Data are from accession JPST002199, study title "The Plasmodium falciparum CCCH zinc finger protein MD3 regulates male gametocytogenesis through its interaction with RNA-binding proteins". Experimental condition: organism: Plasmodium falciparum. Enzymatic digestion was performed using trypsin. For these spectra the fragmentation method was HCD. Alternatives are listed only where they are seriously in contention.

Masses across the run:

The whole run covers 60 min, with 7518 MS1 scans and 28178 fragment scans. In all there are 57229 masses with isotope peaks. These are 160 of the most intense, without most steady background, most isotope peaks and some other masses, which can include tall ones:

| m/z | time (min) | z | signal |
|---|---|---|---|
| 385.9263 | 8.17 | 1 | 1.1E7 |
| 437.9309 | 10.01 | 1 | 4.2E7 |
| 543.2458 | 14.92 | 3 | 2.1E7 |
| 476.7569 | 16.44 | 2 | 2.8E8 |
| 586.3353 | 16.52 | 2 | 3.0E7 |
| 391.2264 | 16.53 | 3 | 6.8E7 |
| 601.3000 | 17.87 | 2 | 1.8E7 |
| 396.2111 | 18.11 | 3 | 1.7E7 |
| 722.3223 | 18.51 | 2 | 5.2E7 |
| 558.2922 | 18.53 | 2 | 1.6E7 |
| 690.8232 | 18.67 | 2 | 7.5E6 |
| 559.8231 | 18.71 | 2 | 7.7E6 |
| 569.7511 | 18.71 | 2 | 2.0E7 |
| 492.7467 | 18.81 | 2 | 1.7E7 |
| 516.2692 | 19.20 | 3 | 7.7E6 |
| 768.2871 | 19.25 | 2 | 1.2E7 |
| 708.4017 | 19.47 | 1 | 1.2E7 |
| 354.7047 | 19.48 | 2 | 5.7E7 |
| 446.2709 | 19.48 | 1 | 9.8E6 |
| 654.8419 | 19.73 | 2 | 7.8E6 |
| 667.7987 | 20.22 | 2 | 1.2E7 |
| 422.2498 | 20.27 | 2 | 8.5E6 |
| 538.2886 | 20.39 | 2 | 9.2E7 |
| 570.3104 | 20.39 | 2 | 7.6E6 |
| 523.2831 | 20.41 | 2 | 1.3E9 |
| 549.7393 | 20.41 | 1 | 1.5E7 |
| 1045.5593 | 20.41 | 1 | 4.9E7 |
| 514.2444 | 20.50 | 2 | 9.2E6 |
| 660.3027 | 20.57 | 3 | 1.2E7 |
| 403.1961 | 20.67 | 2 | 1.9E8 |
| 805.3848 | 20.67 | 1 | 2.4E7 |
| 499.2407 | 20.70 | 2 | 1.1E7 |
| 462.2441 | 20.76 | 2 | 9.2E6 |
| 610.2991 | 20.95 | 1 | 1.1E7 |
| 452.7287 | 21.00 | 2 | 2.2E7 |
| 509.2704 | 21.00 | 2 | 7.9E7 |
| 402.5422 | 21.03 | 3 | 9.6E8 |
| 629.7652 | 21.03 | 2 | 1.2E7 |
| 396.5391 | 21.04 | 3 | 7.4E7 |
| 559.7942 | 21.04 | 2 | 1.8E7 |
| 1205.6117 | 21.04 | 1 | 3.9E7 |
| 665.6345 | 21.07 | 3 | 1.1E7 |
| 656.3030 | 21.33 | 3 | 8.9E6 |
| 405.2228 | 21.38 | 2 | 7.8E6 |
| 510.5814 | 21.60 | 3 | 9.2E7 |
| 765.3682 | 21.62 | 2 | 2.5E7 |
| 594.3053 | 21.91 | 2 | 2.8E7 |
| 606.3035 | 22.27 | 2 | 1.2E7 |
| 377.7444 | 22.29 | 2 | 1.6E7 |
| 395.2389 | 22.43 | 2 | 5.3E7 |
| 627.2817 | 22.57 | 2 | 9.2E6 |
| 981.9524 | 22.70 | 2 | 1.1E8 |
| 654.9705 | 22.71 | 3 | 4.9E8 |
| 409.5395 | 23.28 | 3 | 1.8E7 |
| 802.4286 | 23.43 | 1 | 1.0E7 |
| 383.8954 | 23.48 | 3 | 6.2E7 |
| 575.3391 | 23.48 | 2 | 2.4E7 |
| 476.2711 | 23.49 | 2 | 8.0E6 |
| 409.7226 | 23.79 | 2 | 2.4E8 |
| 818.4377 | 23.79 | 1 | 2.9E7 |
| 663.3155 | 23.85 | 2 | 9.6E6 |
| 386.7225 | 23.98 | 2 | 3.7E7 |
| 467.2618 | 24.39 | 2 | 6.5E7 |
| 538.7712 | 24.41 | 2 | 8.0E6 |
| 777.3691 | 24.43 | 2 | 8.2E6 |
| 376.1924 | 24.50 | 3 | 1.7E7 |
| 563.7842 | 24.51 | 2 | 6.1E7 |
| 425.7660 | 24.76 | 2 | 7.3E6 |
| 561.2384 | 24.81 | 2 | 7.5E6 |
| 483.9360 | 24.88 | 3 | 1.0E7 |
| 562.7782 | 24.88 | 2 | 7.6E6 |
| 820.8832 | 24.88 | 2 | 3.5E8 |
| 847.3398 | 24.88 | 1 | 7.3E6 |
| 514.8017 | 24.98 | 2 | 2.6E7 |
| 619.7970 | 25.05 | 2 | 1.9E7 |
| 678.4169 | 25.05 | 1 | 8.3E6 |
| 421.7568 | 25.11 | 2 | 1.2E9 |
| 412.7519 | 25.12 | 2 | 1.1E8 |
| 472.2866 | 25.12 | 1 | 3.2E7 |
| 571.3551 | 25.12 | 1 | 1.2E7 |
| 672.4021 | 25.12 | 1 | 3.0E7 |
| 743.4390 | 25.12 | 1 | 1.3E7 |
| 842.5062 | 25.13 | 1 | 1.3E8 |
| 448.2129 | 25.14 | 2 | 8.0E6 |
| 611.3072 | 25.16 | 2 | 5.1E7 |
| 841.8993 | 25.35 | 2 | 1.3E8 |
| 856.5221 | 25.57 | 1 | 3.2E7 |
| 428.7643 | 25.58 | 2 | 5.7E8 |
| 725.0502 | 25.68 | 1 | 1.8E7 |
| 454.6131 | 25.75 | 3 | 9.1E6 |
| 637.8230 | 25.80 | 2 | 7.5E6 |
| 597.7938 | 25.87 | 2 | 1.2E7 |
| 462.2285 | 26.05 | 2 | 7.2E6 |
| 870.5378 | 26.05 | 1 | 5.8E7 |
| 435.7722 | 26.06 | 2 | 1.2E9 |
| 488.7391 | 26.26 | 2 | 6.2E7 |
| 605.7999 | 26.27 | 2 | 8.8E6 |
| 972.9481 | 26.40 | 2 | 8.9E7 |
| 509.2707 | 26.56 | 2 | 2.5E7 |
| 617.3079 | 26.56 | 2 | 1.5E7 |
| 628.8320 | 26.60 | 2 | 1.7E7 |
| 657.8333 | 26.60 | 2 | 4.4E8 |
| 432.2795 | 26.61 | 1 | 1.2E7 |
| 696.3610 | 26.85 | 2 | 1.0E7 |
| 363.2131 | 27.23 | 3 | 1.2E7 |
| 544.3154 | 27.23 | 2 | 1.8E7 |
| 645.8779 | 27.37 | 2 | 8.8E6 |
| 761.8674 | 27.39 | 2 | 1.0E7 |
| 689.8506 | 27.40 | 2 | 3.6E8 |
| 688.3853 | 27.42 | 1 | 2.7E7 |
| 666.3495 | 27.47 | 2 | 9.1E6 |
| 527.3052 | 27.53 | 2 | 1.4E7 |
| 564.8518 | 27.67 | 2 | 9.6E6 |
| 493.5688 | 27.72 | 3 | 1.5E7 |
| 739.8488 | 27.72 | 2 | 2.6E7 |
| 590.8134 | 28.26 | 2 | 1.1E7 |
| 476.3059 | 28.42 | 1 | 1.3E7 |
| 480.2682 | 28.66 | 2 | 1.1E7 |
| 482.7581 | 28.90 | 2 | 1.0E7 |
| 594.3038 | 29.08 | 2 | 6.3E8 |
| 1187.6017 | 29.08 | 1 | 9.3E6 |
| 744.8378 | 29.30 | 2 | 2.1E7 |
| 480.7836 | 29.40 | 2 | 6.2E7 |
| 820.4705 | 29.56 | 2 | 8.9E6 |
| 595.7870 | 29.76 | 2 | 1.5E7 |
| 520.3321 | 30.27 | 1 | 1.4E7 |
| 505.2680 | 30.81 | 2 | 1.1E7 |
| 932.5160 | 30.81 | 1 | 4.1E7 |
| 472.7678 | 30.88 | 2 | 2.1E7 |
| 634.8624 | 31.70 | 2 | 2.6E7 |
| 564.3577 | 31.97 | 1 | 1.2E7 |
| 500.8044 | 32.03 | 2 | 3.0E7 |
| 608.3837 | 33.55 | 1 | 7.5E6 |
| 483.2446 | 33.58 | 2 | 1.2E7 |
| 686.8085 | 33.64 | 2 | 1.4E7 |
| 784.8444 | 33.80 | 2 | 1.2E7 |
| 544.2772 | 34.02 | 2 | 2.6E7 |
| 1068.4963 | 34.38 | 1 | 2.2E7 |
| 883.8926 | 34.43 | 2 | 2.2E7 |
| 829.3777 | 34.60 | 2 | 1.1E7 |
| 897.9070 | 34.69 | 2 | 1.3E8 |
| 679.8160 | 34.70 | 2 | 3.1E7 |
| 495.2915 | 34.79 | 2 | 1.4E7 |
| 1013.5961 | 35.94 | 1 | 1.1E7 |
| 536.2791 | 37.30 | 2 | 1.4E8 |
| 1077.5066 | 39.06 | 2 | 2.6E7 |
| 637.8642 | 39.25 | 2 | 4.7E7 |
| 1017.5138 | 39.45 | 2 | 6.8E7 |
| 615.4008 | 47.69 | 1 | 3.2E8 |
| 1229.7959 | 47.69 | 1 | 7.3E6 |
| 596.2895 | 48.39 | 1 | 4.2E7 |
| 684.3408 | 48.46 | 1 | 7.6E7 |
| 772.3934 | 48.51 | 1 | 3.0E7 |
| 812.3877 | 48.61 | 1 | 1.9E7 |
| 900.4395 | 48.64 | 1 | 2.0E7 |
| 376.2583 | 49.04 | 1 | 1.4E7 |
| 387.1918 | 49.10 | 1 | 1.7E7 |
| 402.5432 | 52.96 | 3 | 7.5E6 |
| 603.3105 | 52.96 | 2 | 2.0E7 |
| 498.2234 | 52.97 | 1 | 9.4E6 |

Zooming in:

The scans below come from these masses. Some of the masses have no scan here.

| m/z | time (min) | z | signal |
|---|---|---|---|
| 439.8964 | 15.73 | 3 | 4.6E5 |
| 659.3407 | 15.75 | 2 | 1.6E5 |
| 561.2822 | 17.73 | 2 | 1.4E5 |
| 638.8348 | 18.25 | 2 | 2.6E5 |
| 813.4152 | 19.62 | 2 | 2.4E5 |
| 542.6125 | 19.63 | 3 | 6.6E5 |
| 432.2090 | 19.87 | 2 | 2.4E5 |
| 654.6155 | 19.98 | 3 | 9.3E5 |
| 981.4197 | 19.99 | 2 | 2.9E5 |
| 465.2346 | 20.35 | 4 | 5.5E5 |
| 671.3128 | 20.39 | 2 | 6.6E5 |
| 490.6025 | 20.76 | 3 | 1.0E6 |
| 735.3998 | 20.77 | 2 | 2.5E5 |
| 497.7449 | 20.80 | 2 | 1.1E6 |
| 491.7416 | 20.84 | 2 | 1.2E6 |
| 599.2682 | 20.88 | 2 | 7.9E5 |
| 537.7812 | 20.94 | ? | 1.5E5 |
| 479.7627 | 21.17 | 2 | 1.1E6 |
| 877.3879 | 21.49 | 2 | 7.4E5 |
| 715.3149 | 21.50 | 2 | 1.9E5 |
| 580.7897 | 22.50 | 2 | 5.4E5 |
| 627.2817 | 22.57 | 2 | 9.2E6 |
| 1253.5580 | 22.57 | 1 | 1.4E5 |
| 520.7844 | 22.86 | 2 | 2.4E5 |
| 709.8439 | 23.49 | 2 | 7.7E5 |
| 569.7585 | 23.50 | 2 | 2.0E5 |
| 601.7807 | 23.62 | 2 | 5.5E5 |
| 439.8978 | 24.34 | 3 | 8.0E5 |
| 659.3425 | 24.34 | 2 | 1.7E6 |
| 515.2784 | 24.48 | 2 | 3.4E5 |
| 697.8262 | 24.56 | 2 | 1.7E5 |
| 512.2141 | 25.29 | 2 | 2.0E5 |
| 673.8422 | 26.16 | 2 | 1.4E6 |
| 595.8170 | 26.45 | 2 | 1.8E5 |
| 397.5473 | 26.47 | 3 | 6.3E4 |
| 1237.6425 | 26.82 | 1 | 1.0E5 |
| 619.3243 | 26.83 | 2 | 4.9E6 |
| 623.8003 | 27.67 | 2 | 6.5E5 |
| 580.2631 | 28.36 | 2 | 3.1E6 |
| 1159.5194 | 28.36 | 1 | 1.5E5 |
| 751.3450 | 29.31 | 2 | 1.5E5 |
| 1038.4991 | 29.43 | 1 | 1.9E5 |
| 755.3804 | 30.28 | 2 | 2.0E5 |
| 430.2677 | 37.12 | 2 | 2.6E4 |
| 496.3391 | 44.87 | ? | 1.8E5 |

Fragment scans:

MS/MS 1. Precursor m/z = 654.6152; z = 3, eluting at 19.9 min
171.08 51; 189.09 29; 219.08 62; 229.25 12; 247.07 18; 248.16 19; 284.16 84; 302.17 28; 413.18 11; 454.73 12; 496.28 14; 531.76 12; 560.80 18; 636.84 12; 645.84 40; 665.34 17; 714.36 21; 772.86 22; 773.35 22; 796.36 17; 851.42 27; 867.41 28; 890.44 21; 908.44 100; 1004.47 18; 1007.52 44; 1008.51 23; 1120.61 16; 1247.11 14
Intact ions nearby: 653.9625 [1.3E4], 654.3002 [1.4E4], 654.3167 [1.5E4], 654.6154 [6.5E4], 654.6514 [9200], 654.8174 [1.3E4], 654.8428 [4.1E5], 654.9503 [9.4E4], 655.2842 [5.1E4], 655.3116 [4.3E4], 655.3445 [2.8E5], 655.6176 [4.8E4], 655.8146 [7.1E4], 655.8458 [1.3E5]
Ion assignments: y5 at 665.34; y6 at 796.36; y7 at 867.41; y8 at 1004.47; y13^2+ at 772.86; b2 at 247.07; a2 at 219.08; NPSN internal at 413.18
Assignment: DMGNPSNNQHAMNNVYR, good, 90%

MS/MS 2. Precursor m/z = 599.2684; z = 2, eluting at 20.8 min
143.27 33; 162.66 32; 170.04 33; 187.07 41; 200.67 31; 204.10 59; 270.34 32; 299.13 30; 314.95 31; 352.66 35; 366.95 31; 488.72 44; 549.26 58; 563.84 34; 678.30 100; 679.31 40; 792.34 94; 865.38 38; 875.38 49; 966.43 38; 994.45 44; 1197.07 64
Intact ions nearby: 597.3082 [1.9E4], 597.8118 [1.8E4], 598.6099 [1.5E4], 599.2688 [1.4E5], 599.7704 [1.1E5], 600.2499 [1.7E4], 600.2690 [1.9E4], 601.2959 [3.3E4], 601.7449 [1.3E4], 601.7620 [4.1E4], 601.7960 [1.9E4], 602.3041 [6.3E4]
Ion assignments: y2 at 204.10; b4 at 549.26; b5 at 678.30; b6 at 792.34; b8 at 994.45; y2-NH3 at 187.07; b7-H2O at 875.38; b8-H2O^2+ at 488.72
Assignment: RNFMENTTNA, good, 90%

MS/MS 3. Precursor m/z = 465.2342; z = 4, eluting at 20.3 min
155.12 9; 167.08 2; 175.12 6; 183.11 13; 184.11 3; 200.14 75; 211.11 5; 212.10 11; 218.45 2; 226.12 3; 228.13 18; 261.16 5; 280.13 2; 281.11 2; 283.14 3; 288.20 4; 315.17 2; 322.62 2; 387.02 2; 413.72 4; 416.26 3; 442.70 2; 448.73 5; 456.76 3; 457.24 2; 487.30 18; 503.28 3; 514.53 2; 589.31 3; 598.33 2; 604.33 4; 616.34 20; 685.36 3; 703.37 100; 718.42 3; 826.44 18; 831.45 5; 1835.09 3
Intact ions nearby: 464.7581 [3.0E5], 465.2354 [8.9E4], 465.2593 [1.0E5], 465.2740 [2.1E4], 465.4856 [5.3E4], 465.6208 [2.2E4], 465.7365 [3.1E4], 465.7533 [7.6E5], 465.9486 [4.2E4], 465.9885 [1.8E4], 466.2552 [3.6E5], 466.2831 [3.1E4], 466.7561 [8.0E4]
Ion assignments: nothing assigned
Assignment: no peptide assigned

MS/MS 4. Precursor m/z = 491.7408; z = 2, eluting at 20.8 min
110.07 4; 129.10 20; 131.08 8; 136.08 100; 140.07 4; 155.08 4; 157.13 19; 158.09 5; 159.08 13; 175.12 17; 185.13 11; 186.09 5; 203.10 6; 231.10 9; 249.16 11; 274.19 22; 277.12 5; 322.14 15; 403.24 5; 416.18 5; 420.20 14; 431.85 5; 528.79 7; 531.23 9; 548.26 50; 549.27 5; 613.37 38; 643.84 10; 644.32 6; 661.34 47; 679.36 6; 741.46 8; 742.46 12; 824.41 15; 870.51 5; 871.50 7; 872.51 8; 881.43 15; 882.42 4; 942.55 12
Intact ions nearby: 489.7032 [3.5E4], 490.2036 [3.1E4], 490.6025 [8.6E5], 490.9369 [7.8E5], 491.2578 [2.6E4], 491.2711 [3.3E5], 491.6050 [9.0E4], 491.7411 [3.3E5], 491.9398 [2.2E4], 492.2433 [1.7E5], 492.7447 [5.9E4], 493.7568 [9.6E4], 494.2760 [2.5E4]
Ion assignments: y1 at 175.12; y3 at 420.20; y4 at 548.26; y5 at 661.34; y6 at 824.41; y7 at 881.43; b2 at 159.08; b3 at 322.14; y1-NH3 at 158.09; y4-NH3 at 531.23; y5-NH3 at 644.32; a2 at 131.08; Imm-Y at 136.08
Assignment: TGYIQNMR, firm, 99%

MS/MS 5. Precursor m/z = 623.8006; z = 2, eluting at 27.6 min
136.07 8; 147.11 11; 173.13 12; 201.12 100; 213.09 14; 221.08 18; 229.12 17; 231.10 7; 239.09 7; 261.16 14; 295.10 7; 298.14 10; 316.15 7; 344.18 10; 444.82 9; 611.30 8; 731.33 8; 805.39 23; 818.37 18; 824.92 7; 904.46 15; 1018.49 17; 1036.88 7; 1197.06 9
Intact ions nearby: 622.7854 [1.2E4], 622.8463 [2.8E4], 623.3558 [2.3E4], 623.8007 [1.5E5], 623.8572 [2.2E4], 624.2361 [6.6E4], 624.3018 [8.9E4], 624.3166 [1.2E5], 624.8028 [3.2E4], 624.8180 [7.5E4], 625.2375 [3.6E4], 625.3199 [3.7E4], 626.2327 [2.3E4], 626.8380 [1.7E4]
Ion assignments: y1 at 147.11; y2 at 261.16; y6 at 731.33; y7 at 818.37; y9 at 1018.49; b2 at 229.12; b3 at 316.15; b3-H2O at 298.14; b8-H2O at 805.39; a2 at 201.12; Imm-Y at 136.07
Assignment: DISLSSYGYNK, firm, 99%

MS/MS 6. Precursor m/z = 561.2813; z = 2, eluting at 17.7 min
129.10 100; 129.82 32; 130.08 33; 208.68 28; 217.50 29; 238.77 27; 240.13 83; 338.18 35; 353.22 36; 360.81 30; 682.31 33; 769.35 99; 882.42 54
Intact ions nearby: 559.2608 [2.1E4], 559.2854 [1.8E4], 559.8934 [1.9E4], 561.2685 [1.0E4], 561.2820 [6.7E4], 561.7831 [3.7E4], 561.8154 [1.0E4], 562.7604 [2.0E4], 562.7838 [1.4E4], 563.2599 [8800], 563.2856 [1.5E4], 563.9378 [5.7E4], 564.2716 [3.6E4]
Ion assignments: y2 at 338.18; y5 at 682.31; y6 at 769.35; y7 at 882.42; b2 at 240.13; b3 at 353.22
Assignment: [Gln->pyro-Glu]-QKISSQEYR, firm, 99%

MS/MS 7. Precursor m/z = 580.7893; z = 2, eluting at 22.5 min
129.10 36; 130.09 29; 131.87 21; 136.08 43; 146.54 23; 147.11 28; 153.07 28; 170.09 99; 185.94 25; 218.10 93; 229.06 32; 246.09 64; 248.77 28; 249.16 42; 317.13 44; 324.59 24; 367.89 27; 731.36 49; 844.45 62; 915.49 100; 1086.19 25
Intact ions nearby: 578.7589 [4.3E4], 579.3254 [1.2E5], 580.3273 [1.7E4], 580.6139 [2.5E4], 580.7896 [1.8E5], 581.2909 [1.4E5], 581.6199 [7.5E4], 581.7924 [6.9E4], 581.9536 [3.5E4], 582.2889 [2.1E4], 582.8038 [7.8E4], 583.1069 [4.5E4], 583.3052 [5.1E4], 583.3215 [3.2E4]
Ion assignments: y1 at 147.11; y6 at 731.36; y7 at 844.45; y8 at 915.49; b2 at 246.09; b3 at 317.13; y1-H2O at 129.10; y1-NH3 at 130.09; b2-NH3 at 229.06; a2 at 218.10
Assignment: NMALNNNLEK, good, 90%

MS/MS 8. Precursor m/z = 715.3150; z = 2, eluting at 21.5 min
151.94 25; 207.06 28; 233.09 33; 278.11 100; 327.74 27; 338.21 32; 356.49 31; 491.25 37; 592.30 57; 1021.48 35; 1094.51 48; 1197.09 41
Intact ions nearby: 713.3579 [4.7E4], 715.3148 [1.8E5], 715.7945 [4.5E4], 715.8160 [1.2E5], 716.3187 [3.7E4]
Ion assignments: y4 at 491.25; y5 at 592.30; y9 at 1021.48; b2 at 278.11
Assignment: YNMSDNITTNEK, good, 90%

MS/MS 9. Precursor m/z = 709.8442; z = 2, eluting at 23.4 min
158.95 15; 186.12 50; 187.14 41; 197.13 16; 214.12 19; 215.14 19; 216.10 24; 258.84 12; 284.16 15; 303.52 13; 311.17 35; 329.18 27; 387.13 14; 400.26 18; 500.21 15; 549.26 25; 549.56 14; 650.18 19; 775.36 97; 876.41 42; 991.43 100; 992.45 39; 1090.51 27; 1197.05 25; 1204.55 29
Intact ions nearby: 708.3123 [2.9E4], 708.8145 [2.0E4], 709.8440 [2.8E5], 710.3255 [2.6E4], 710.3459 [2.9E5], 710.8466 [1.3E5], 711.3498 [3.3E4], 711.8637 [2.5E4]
Ion assignments: y4 at 549.26; y6 at 775.36; y7 at 876.41; y8 at 991.43; y9 at 1090.51; y10 at 1204.55; b2 at 215.14; b3 at 329.18; b2-H2O at 197.13; b3-H2O at 311.17; a2 at 187.14; NV-CO internal at 186.12; NV internal at 214.12; TN internal at 216.10
Assignment: LTNVDTPEC[Carbamidomethyl]IEK, firm, 99%

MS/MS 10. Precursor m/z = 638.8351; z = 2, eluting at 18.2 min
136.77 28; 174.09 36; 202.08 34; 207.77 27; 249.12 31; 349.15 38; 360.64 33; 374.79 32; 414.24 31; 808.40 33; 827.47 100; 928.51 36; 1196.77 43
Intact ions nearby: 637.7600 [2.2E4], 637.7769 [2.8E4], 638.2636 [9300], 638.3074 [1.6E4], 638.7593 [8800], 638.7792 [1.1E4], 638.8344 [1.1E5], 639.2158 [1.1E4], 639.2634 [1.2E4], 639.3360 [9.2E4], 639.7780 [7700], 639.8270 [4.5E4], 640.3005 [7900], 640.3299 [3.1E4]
Ion assignments: y7 at 827.47; y7^2+ at 414.24; y8 at 928.51; b2 at 202.08; b3 at 349.15; a2 at 174.09; FT internal at 249.12
Assignment: NSFTPNNLNKK, good, 90%

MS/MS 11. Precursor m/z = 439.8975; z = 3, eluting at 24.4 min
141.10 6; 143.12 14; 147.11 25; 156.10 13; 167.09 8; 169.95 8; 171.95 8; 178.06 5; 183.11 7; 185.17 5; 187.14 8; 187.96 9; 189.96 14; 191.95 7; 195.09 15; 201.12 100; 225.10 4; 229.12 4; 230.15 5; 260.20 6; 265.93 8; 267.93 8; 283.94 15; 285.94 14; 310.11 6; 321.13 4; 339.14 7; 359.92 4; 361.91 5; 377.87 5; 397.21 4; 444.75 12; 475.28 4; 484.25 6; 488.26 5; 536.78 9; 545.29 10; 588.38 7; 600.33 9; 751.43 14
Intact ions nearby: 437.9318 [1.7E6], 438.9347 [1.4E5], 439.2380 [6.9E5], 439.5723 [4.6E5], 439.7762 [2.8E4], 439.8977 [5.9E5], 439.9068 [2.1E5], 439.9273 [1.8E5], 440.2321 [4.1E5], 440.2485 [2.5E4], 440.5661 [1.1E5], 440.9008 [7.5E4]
Ion assignments: y1 at 147.11; y2 at 260.20; y4 at 475.28; y5 at 588.38; y6 at 751.43; y7^2+ at 444.75; y8^2+ at 488.26; y9^2+ at 545.29; b2 at 229.12; y9-NH3^2+ at 536.78; a2 at 201.12; SH internal at 225.10; NSH-H2O internal at 321.13; NSH internal at 339.14
Assignment: DINSHYINTIK, firm, 99%

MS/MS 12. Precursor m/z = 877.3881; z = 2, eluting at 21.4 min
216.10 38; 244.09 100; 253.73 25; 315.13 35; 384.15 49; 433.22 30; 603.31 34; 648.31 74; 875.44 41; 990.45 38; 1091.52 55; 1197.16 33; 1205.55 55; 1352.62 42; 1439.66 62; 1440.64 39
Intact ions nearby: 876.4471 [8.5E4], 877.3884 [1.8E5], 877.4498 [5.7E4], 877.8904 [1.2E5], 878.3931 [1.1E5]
Ion assignments: y4 at 433.22; y6 at 648.31; y8 at 875.44; y9 at 990.45; y10 at 1091.52; y11 at 1205.55; y12 at 1352.62; y13 at 1439.66; b2 at 244.09; b3 at 315.13; b4-H2O at 384.15; a2 at 216.10
Assignment: NEASFNTDNINTNSGR, firm, 99%

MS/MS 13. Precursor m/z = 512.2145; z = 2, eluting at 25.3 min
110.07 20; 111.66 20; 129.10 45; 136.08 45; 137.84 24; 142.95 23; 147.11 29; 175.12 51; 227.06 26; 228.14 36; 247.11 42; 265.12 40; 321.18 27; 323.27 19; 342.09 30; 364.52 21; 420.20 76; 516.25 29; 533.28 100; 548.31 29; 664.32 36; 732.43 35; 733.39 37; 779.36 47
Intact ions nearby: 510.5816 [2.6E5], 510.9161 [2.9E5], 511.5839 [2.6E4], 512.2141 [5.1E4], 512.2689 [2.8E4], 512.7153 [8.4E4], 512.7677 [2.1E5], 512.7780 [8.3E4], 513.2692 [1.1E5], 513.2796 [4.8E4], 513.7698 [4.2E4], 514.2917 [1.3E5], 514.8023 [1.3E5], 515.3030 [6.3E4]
Ion assignments: y1 at 175.12; y3 at 420.20; y4 at 533.28; y5 at 664.32; y6 at 779.36; b2-H2O at 227.06; b3-H2O at 342.09; LN internal at 228.14
Assignment: EDDMLNMR, firm, 99%

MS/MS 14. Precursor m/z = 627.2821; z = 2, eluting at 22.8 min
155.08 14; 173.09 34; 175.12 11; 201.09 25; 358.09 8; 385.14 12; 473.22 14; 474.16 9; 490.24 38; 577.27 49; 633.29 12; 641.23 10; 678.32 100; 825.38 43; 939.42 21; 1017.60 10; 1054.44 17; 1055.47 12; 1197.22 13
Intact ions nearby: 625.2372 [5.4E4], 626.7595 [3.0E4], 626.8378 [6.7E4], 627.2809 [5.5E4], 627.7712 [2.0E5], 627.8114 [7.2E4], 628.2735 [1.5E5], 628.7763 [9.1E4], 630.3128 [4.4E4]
Ion assignments: y1 at 175.12; y4 at 490.24; y5 at 577.27; y6 at 678.32; y7 at 825.38; y8 at 939.42; b2 at 201.09; y4-NH3 at 473.22; a2 at 173.09
Assignment: AENNFTSPMSR, firm, 99%

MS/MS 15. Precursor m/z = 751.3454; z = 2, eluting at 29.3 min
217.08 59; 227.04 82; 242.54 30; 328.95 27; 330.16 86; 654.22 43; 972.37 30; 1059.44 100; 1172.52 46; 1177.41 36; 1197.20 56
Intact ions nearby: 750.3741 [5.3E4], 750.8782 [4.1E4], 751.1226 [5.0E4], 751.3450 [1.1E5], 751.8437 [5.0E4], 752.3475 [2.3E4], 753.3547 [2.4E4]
Ion assignments: y9 at 1059.44; y10 at 1172.52; b2 at 217.08; b3 at 330.16
Assignment: TDIISC[Carbamidomethyl]TFTDSNK, good, 90%

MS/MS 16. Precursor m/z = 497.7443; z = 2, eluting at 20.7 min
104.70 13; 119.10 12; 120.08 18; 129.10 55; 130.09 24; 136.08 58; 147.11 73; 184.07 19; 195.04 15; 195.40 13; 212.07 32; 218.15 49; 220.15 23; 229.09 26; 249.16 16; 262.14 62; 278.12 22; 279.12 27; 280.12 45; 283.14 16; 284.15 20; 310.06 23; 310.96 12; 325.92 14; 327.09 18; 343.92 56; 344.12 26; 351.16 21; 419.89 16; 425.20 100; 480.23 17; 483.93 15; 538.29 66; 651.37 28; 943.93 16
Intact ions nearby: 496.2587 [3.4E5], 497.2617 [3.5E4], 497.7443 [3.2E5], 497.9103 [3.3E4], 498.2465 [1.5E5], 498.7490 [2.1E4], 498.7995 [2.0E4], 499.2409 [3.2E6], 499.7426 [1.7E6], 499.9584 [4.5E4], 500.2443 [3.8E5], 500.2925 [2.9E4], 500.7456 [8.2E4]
Ion assignments: y1 at 147.11; y2 at 262.14; y3 at 425.20; y4 at 538.29; y5 at 651.37; b2 at 229.09; b3 at 344.12; y1-H2O at 129.10; y1-NH3 at 130.09; b2-NH3 at 212.07; b3-NH3 at 327.09; Imm-Y at 136.08
Assignment: NNDIIYDK, firm, 99%

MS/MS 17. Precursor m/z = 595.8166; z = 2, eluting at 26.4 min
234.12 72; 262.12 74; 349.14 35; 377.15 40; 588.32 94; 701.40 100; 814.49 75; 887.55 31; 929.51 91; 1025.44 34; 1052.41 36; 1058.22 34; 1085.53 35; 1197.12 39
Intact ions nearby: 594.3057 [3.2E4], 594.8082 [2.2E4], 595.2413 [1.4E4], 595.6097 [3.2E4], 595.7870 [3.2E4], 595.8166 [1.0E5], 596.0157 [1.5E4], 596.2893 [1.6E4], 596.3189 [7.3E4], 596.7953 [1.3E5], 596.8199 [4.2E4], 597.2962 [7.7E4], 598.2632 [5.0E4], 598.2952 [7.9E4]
Ion assignments: y5 at 588.32; y6 at 701.40; y7 at 814.49; y8 at 929.51; b2 at 262.12; b3 at 377.15; a2 at 234.12
Assignment: NFDILNGNKR, good, 90%

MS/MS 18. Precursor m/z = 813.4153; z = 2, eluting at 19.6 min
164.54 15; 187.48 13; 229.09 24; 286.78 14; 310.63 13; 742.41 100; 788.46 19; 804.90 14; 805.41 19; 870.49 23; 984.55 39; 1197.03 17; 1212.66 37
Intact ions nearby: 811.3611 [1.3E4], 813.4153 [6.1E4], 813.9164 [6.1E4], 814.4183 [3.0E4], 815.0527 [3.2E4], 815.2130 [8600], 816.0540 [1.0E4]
Ion assignments: y6 at 742.41; y7 at 870.49; y8 at 984.55; y10 at 1212.66; b2 at 229.09; prec-NH3^2+ at 804.90
Assignment: NNGQDINKPEVIER, good, 90%

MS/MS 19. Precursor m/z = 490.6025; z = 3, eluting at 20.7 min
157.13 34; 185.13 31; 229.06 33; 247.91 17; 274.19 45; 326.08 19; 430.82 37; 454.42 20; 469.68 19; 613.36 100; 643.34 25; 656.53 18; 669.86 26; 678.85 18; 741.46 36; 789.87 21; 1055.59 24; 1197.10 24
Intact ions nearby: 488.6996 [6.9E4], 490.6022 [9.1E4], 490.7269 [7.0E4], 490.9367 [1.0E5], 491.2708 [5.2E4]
Ion assignments: y2 at 274.19; y5 at 613.36; y6 at 741.46; y9 at 1055.59; y11^2+ at 643.34; y12^2+ at 678.85; b2 at 185.13; y12-H2O^2+ at 669.86; a2 at 157.13
Assignment: IATENAEKPIEVR, firm, 99%

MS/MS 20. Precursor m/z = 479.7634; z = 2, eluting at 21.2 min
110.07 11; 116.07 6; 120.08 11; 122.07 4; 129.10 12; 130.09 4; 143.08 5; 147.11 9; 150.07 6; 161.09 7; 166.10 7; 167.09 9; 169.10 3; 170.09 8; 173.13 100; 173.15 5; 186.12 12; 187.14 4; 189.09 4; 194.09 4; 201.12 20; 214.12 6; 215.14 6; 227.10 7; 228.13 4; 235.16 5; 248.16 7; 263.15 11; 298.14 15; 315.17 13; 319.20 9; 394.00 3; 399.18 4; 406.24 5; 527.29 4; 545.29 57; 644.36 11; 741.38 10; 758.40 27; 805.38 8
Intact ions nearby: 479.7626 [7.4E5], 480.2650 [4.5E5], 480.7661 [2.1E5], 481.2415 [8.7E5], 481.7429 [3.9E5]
Ion assignments: y1 at 147.11; y2 at 248.16; y3 at 319.20; y5 at 545.29; y6 at 644.36; y7 at 758.40; b2 at 201.12; b3 at 315.17; y1-H2O at 129.10; y1-NH3 at 130.09; y5-H2O at 527.29; y7-NH3 at 741.38; b3-NH3 at 298.14; a2 at 173.13; NV-CO internal at 186.12; NV internal at 214.12; PE internal at 227.10; LN internal at 228.13; PEAT internal at 399.18
Assignment: SLNVPEATK, firm, 99%

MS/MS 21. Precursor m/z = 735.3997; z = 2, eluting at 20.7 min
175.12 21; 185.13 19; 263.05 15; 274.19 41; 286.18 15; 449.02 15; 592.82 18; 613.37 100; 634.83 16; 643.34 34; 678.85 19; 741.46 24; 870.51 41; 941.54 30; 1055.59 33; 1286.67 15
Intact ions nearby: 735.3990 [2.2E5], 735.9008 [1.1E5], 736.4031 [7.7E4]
The same neutral mass as scan 19, in a different charge state and at about the same time. Shared peaks include that scan's b2, y2, y5, y6, y9, y11^2+ and y12^2+.
Ion assignments: y1 at 175.12; y2 at 274.19; y5 at 613.37; y6 at 741.46; y7 at 870.51; y8 at 941.54; y9 at 1055.59; y10^2+ at 592.82; y11^2+ at 643.34; y12^2+ at 678.85; b2 at 185.13; b3 at 286.18; y11-NH3^2+ at 634.83
Assignment: IATENAEKPIEVR, firm, 99%

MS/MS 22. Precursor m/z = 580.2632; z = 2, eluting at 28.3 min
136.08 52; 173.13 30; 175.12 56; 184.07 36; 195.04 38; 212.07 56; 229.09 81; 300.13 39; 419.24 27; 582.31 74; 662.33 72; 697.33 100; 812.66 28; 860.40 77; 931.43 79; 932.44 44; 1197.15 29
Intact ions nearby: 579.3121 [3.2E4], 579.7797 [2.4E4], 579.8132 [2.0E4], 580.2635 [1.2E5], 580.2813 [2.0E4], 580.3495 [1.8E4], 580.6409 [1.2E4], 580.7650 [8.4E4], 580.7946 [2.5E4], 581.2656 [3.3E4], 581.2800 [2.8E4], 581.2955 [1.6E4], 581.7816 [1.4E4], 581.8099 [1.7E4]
Ion assignments: y1 at 175.12; y3 at 419.24; y4 at 582.31; y5 at 697.33; y6 at 860.40; y7 at 931.43; b2 at 229.09; b3 at 300.13; b2-NH3 at 212.07; Imm-Y at 136.08
Assignment: NNAYDYMLR, firm, 99%

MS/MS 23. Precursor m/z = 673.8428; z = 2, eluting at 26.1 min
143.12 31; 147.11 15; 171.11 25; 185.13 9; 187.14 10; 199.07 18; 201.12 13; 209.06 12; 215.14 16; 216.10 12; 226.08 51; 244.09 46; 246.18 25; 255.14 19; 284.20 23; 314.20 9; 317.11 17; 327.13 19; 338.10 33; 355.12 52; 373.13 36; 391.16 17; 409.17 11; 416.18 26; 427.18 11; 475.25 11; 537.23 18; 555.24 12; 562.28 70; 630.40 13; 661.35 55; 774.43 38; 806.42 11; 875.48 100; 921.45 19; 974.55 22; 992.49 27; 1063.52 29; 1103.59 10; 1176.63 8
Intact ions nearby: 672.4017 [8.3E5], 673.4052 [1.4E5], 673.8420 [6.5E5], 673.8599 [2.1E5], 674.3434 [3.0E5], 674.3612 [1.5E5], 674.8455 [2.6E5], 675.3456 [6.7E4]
Ion assignments: y1 at 147.11; y2 at 246.18; y4 at 475.25; y5 at 562.28; y6 at 661.35; y7 at 774.43; y8 at 875.48; y9 at 974.55; y10 at 1103.59; b2 at 244.09; b3 at 373.13; b2-H2O at 226.08; b3-H2O at 355.12; b5-H2O at 555.24; a2 at 216.10; TL-CO internal at 187.14; VT internal at 201.12; TL internal at 215.14; VTL internal at 314.20; SND internal at 317.11; VSND internal at 416.18
Assignment: ENEVTLVSNDVK, firm, 99%
Apparently also in the isolation window: GILAADESTQTIK [z=2] - b2 at 171.11; b3 at 284.20; y8 at 921.45; y9 at 992.49; y10 at 1063.52

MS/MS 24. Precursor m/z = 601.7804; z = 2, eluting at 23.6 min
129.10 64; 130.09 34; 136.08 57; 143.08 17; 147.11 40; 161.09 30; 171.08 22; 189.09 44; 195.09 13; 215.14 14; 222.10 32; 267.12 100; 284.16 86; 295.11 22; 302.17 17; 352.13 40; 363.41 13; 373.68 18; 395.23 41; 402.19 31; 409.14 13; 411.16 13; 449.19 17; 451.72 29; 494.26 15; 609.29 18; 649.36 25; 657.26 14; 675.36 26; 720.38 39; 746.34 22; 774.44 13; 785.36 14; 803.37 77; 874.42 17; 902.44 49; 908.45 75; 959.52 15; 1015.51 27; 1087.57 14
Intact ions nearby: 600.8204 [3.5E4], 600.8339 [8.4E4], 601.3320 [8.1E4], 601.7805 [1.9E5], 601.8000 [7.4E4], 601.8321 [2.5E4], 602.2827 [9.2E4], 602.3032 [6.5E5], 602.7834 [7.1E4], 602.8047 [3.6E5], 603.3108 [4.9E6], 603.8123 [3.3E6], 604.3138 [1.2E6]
Ion assignments: y1 at 147.11; y6 at 649.36; y7 at 720.38; y9 at 908.45; b2 at 295.11; b3 at 352.13; y1-H2O at 129.10; y1-NH3 at 130.09; a2 at 267.12; Imm-Y at 136.08
Assignment: MYGMATSSNIK, firm, 99%

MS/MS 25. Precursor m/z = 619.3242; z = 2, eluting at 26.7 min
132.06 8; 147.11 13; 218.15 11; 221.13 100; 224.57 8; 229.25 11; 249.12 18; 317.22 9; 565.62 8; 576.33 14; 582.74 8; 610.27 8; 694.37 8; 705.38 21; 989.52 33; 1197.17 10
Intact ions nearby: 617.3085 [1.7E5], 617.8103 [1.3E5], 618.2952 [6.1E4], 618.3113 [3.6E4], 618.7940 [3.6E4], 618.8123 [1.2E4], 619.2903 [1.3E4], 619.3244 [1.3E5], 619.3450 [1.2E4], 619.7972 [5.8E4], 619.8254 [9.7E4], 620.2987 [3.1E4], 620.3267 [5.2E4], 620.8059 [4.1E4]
Ion assignments: y1 at 147.11; y2 at 218.15; y3 at 317.22; y6 at 576.33; y7 at 705.38; y10 at 989.52; b2 at 249.12; a2 at 221.13
Assignment: TFGNLESATVAK, firm, 99%

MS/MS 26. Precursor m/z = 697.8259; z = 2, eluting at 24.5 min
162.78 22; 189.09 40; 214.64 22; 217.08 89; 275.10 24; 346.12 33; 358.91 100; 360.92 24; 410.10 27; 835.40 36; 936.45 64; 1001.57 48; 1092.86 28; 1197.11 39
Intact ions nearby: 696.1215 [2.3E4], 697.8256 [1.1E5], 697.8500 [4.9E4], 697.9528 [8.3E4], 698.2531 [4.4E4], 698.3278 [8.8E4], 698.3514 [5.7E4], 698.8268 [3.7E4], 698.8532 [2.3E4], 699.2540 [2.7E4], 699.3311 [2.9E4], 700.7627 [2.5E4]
Ion assignments: y7 at 835.40; y8 at 936.45; b2 at 217.08; b3 at 346.12; a2 at 189.09
Assignment: SEELTMNNSELK, good, 90%

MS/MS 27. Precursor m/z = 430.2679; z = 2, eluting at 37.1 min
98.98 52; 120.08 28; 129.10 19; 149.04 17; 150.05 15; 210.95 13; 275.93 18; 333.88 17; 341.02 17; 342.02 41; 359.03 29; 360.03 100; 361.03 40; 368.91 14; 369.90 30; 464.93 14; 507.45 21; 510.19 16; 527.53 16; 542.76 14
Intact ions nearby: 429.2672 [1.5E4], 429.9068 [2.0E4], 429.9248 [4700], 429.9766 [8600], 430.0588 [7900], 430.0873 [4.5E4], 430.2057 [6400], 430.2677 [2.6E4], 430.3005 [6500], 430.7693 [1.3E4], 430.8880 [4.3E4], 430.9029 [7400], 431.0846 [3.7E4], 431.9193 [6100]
Ion assignments: nothing assigned
Assignment: unassigned

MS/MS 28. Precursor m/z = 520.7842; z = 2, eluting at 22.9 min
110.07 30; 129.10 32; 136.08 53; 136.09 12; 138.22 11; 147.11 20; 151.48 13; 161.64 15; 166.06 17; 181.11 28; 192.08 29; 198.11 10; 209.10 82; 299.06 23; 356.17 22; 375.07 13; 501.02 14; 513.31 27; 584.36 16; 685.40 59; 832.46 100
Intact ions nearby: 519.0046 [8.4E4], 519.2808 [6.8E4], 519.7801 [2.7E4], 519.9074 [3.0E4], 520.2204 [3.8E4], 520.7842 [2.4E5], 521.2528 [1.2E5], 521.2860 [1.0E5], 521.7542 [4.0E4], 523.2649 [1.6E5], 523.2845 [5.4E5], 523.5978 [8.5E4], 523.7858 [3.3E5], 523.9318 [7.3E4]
Ion assignments: y5 at 513.31; y6 at 584.36; y7 at 685.40; y8 at 832.46; b2 at 209.10; b3 at 356.17; a2 at 181.11; Imm-H at 110.07
Assignment: AHFTAPAGLR, good, 90%

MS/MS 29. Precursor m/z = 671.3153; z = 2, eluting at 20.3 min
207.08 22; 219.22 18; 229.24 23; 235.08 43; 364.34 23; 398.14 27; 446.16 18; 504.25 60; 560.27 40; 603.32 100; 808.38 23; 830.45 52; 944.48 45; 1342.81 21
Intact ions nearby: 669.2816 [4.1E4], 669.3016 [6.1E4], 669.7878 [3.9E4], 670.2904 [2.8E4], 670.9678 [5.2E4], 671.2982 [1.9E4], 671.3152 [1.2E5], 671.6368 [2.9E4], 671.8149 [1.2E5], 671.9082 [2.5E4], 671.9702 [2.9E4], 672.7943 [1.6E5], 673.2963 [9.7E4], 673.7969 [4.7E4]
Ion assignments: y4 at 504.25; y5 at 603.32; y7 at 830.45; y8 at 944.48; b2 at 235.08; b3 at 398.14; a2 at 207.08
Assignment: M[Oxidation]SYNNIVTNNR, firm, 99%

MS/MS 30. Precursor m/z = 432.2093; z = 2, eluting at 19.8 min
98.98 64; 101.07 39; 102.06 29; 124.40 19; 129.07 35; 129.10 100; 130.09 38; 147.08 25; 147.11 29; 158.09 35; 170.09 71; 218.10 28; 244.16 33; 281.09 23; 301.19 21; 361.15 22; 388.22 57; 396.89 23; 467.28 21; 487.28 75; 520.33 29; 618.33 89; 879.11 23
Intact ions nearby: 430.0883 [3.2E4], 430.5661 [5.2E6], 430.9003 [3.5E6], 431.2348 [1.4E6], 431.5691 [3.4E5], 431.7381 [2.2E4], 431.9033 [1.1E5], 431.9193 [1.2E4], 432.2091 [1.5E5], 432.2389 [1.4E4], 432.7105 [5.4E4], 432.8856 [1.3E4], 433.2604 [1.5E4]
Ion assignments: y1 at 147.11; y2 at 244.16; y3 at 301.19; y4 at 388.22; y5 at 487.28; y6 at 618.33; y1-H2O at 129.10; y1-NH3 at 130.09; a2 at 218.10
Assignment: NMMVSGPK, firm, 99%

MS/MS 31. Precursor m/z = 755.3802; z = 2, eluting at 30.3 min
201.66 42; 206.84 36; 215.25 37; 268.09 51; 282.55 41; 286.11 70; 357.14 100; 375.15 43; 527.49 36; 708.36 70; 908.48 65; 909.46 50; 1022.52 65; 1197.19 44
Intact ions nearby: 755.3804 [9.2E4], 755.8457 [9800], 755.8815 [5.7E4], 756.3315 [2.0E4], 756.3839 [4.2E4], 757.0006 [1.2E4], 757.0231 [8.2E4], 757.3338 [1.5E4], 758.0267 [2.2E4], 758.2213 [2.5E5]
Ion assignments: y6 at 708.36; y8 at 908.48; y9 at 1022.52; b4 at 375.15; b3-H2O at 286.11; b4-H2O at 357.14
Assignment: DTSAINSIGNNLYK, good, 90%

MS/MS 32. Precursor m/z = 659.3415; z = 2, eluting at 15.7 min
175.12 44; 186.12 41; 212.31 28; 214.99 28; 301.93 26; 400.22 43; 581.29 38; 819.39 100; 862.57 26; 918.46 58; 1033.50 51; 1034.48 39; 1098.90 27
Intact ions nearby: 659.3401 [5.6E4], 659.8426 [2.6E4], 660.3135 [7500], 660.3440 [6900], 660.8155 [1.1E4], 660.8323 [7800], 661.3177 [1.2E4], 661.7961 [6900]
Ion assignments: y1 at 175.12; y7 at 819.39; y8 at 918.46; y9 at 1033.50; y10^2+ at 581.29; b4 at 400.22; GK internal at 186.12
Assignment: VGKDVSNQISDR, good, 90%

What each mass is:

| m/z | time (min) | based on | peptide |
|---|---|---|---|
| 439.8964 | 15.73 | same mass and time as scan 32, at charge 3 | VGKDVSNQISDR |
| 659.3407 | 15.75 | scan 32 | VGKDVSNQISDR |
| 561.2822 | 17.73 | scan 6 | [Gln->pyro-Glu]-QKISSQEYR |
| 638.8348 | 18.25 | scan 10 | NSFTPNNLNKK |
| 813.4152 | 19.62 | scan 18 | NNGQDINKPEVIER |
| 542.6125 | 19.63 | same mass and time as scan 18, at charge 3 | NNGQDINKPEVIER |
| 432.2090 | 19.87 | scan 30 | NMMVSGPK |
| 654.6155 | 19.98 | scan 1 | DMGNPSNNQHAMNNVYR |
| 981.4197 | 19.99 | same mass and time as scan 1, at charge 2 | DMGNPSNNQHAMNNVYR |
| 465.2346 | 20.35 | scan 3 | unknown |
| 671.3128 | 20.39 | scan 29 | M[Oxidation]SYNNIVTNNR |
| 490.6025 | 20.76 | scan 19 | IATENAEKPIEVR |
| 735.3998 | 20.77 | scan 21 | IATENAEKPIEVR |
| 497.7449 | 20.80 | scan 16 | NNDIIYDK |
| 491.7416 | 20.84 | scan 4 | TGYIQNMR |
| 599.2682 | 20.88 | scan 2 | RNFMENTTNA |
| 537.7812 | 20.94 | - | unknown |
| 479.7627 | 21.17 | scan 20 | SLNVPEATK |
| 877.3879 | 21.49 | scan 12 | NEASFNTDNINTNSGR |
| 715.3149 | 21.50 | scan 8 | YNMSDNITTNEK |
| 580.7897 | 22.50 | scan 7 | NMALNNNLEK |
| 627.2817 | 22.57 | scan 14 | AENNFTSPMSR |
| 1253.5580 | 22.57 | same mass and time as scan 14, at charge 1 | AENNFTSPMSR |
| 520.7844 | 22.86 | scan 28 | AHFTAPAGLR |
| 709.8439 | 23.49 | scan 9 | LTNVDTPEC[Carbamidomethyl]IEK |
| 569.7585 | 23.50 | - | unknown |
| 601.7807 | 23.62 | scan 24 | MYGMATSSNIK |
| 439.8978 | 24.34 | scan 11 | DINSHYINTIK |
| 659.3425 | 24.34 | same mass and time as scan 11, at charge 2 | DINSHYINTIK |
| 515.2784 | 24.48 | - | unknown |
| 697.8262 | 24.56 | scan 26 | SEELTMNNSELK |
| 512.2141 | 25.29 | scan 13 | EDDMLNMR |
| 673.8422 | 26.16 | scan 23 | ENEVTLVSNDVK |
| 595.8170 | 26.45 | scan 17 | NFDILNGNKR |
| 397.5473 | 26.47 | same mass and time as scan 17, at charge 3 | NFDILNGNKR |
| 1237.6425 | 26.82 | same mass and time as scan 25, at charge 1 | TFGNLESATVAK |
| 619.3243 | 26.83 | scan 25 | TFGNLESATVAK |
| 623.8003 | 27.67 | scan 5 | DISLSSYGYNK |
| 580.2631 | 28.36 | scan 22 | NNAYDYMLR |
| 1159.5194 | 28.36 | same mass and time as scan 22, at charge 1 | NNAYDYMLR |
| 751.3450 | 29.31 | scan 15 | TDIISC[Carbamidomethyl]TFTDSNK |
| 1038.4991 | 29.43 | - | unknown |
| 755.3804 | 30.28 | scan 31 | DTSAINSIGNNLYK |
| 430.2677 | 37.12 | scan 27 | unknown |
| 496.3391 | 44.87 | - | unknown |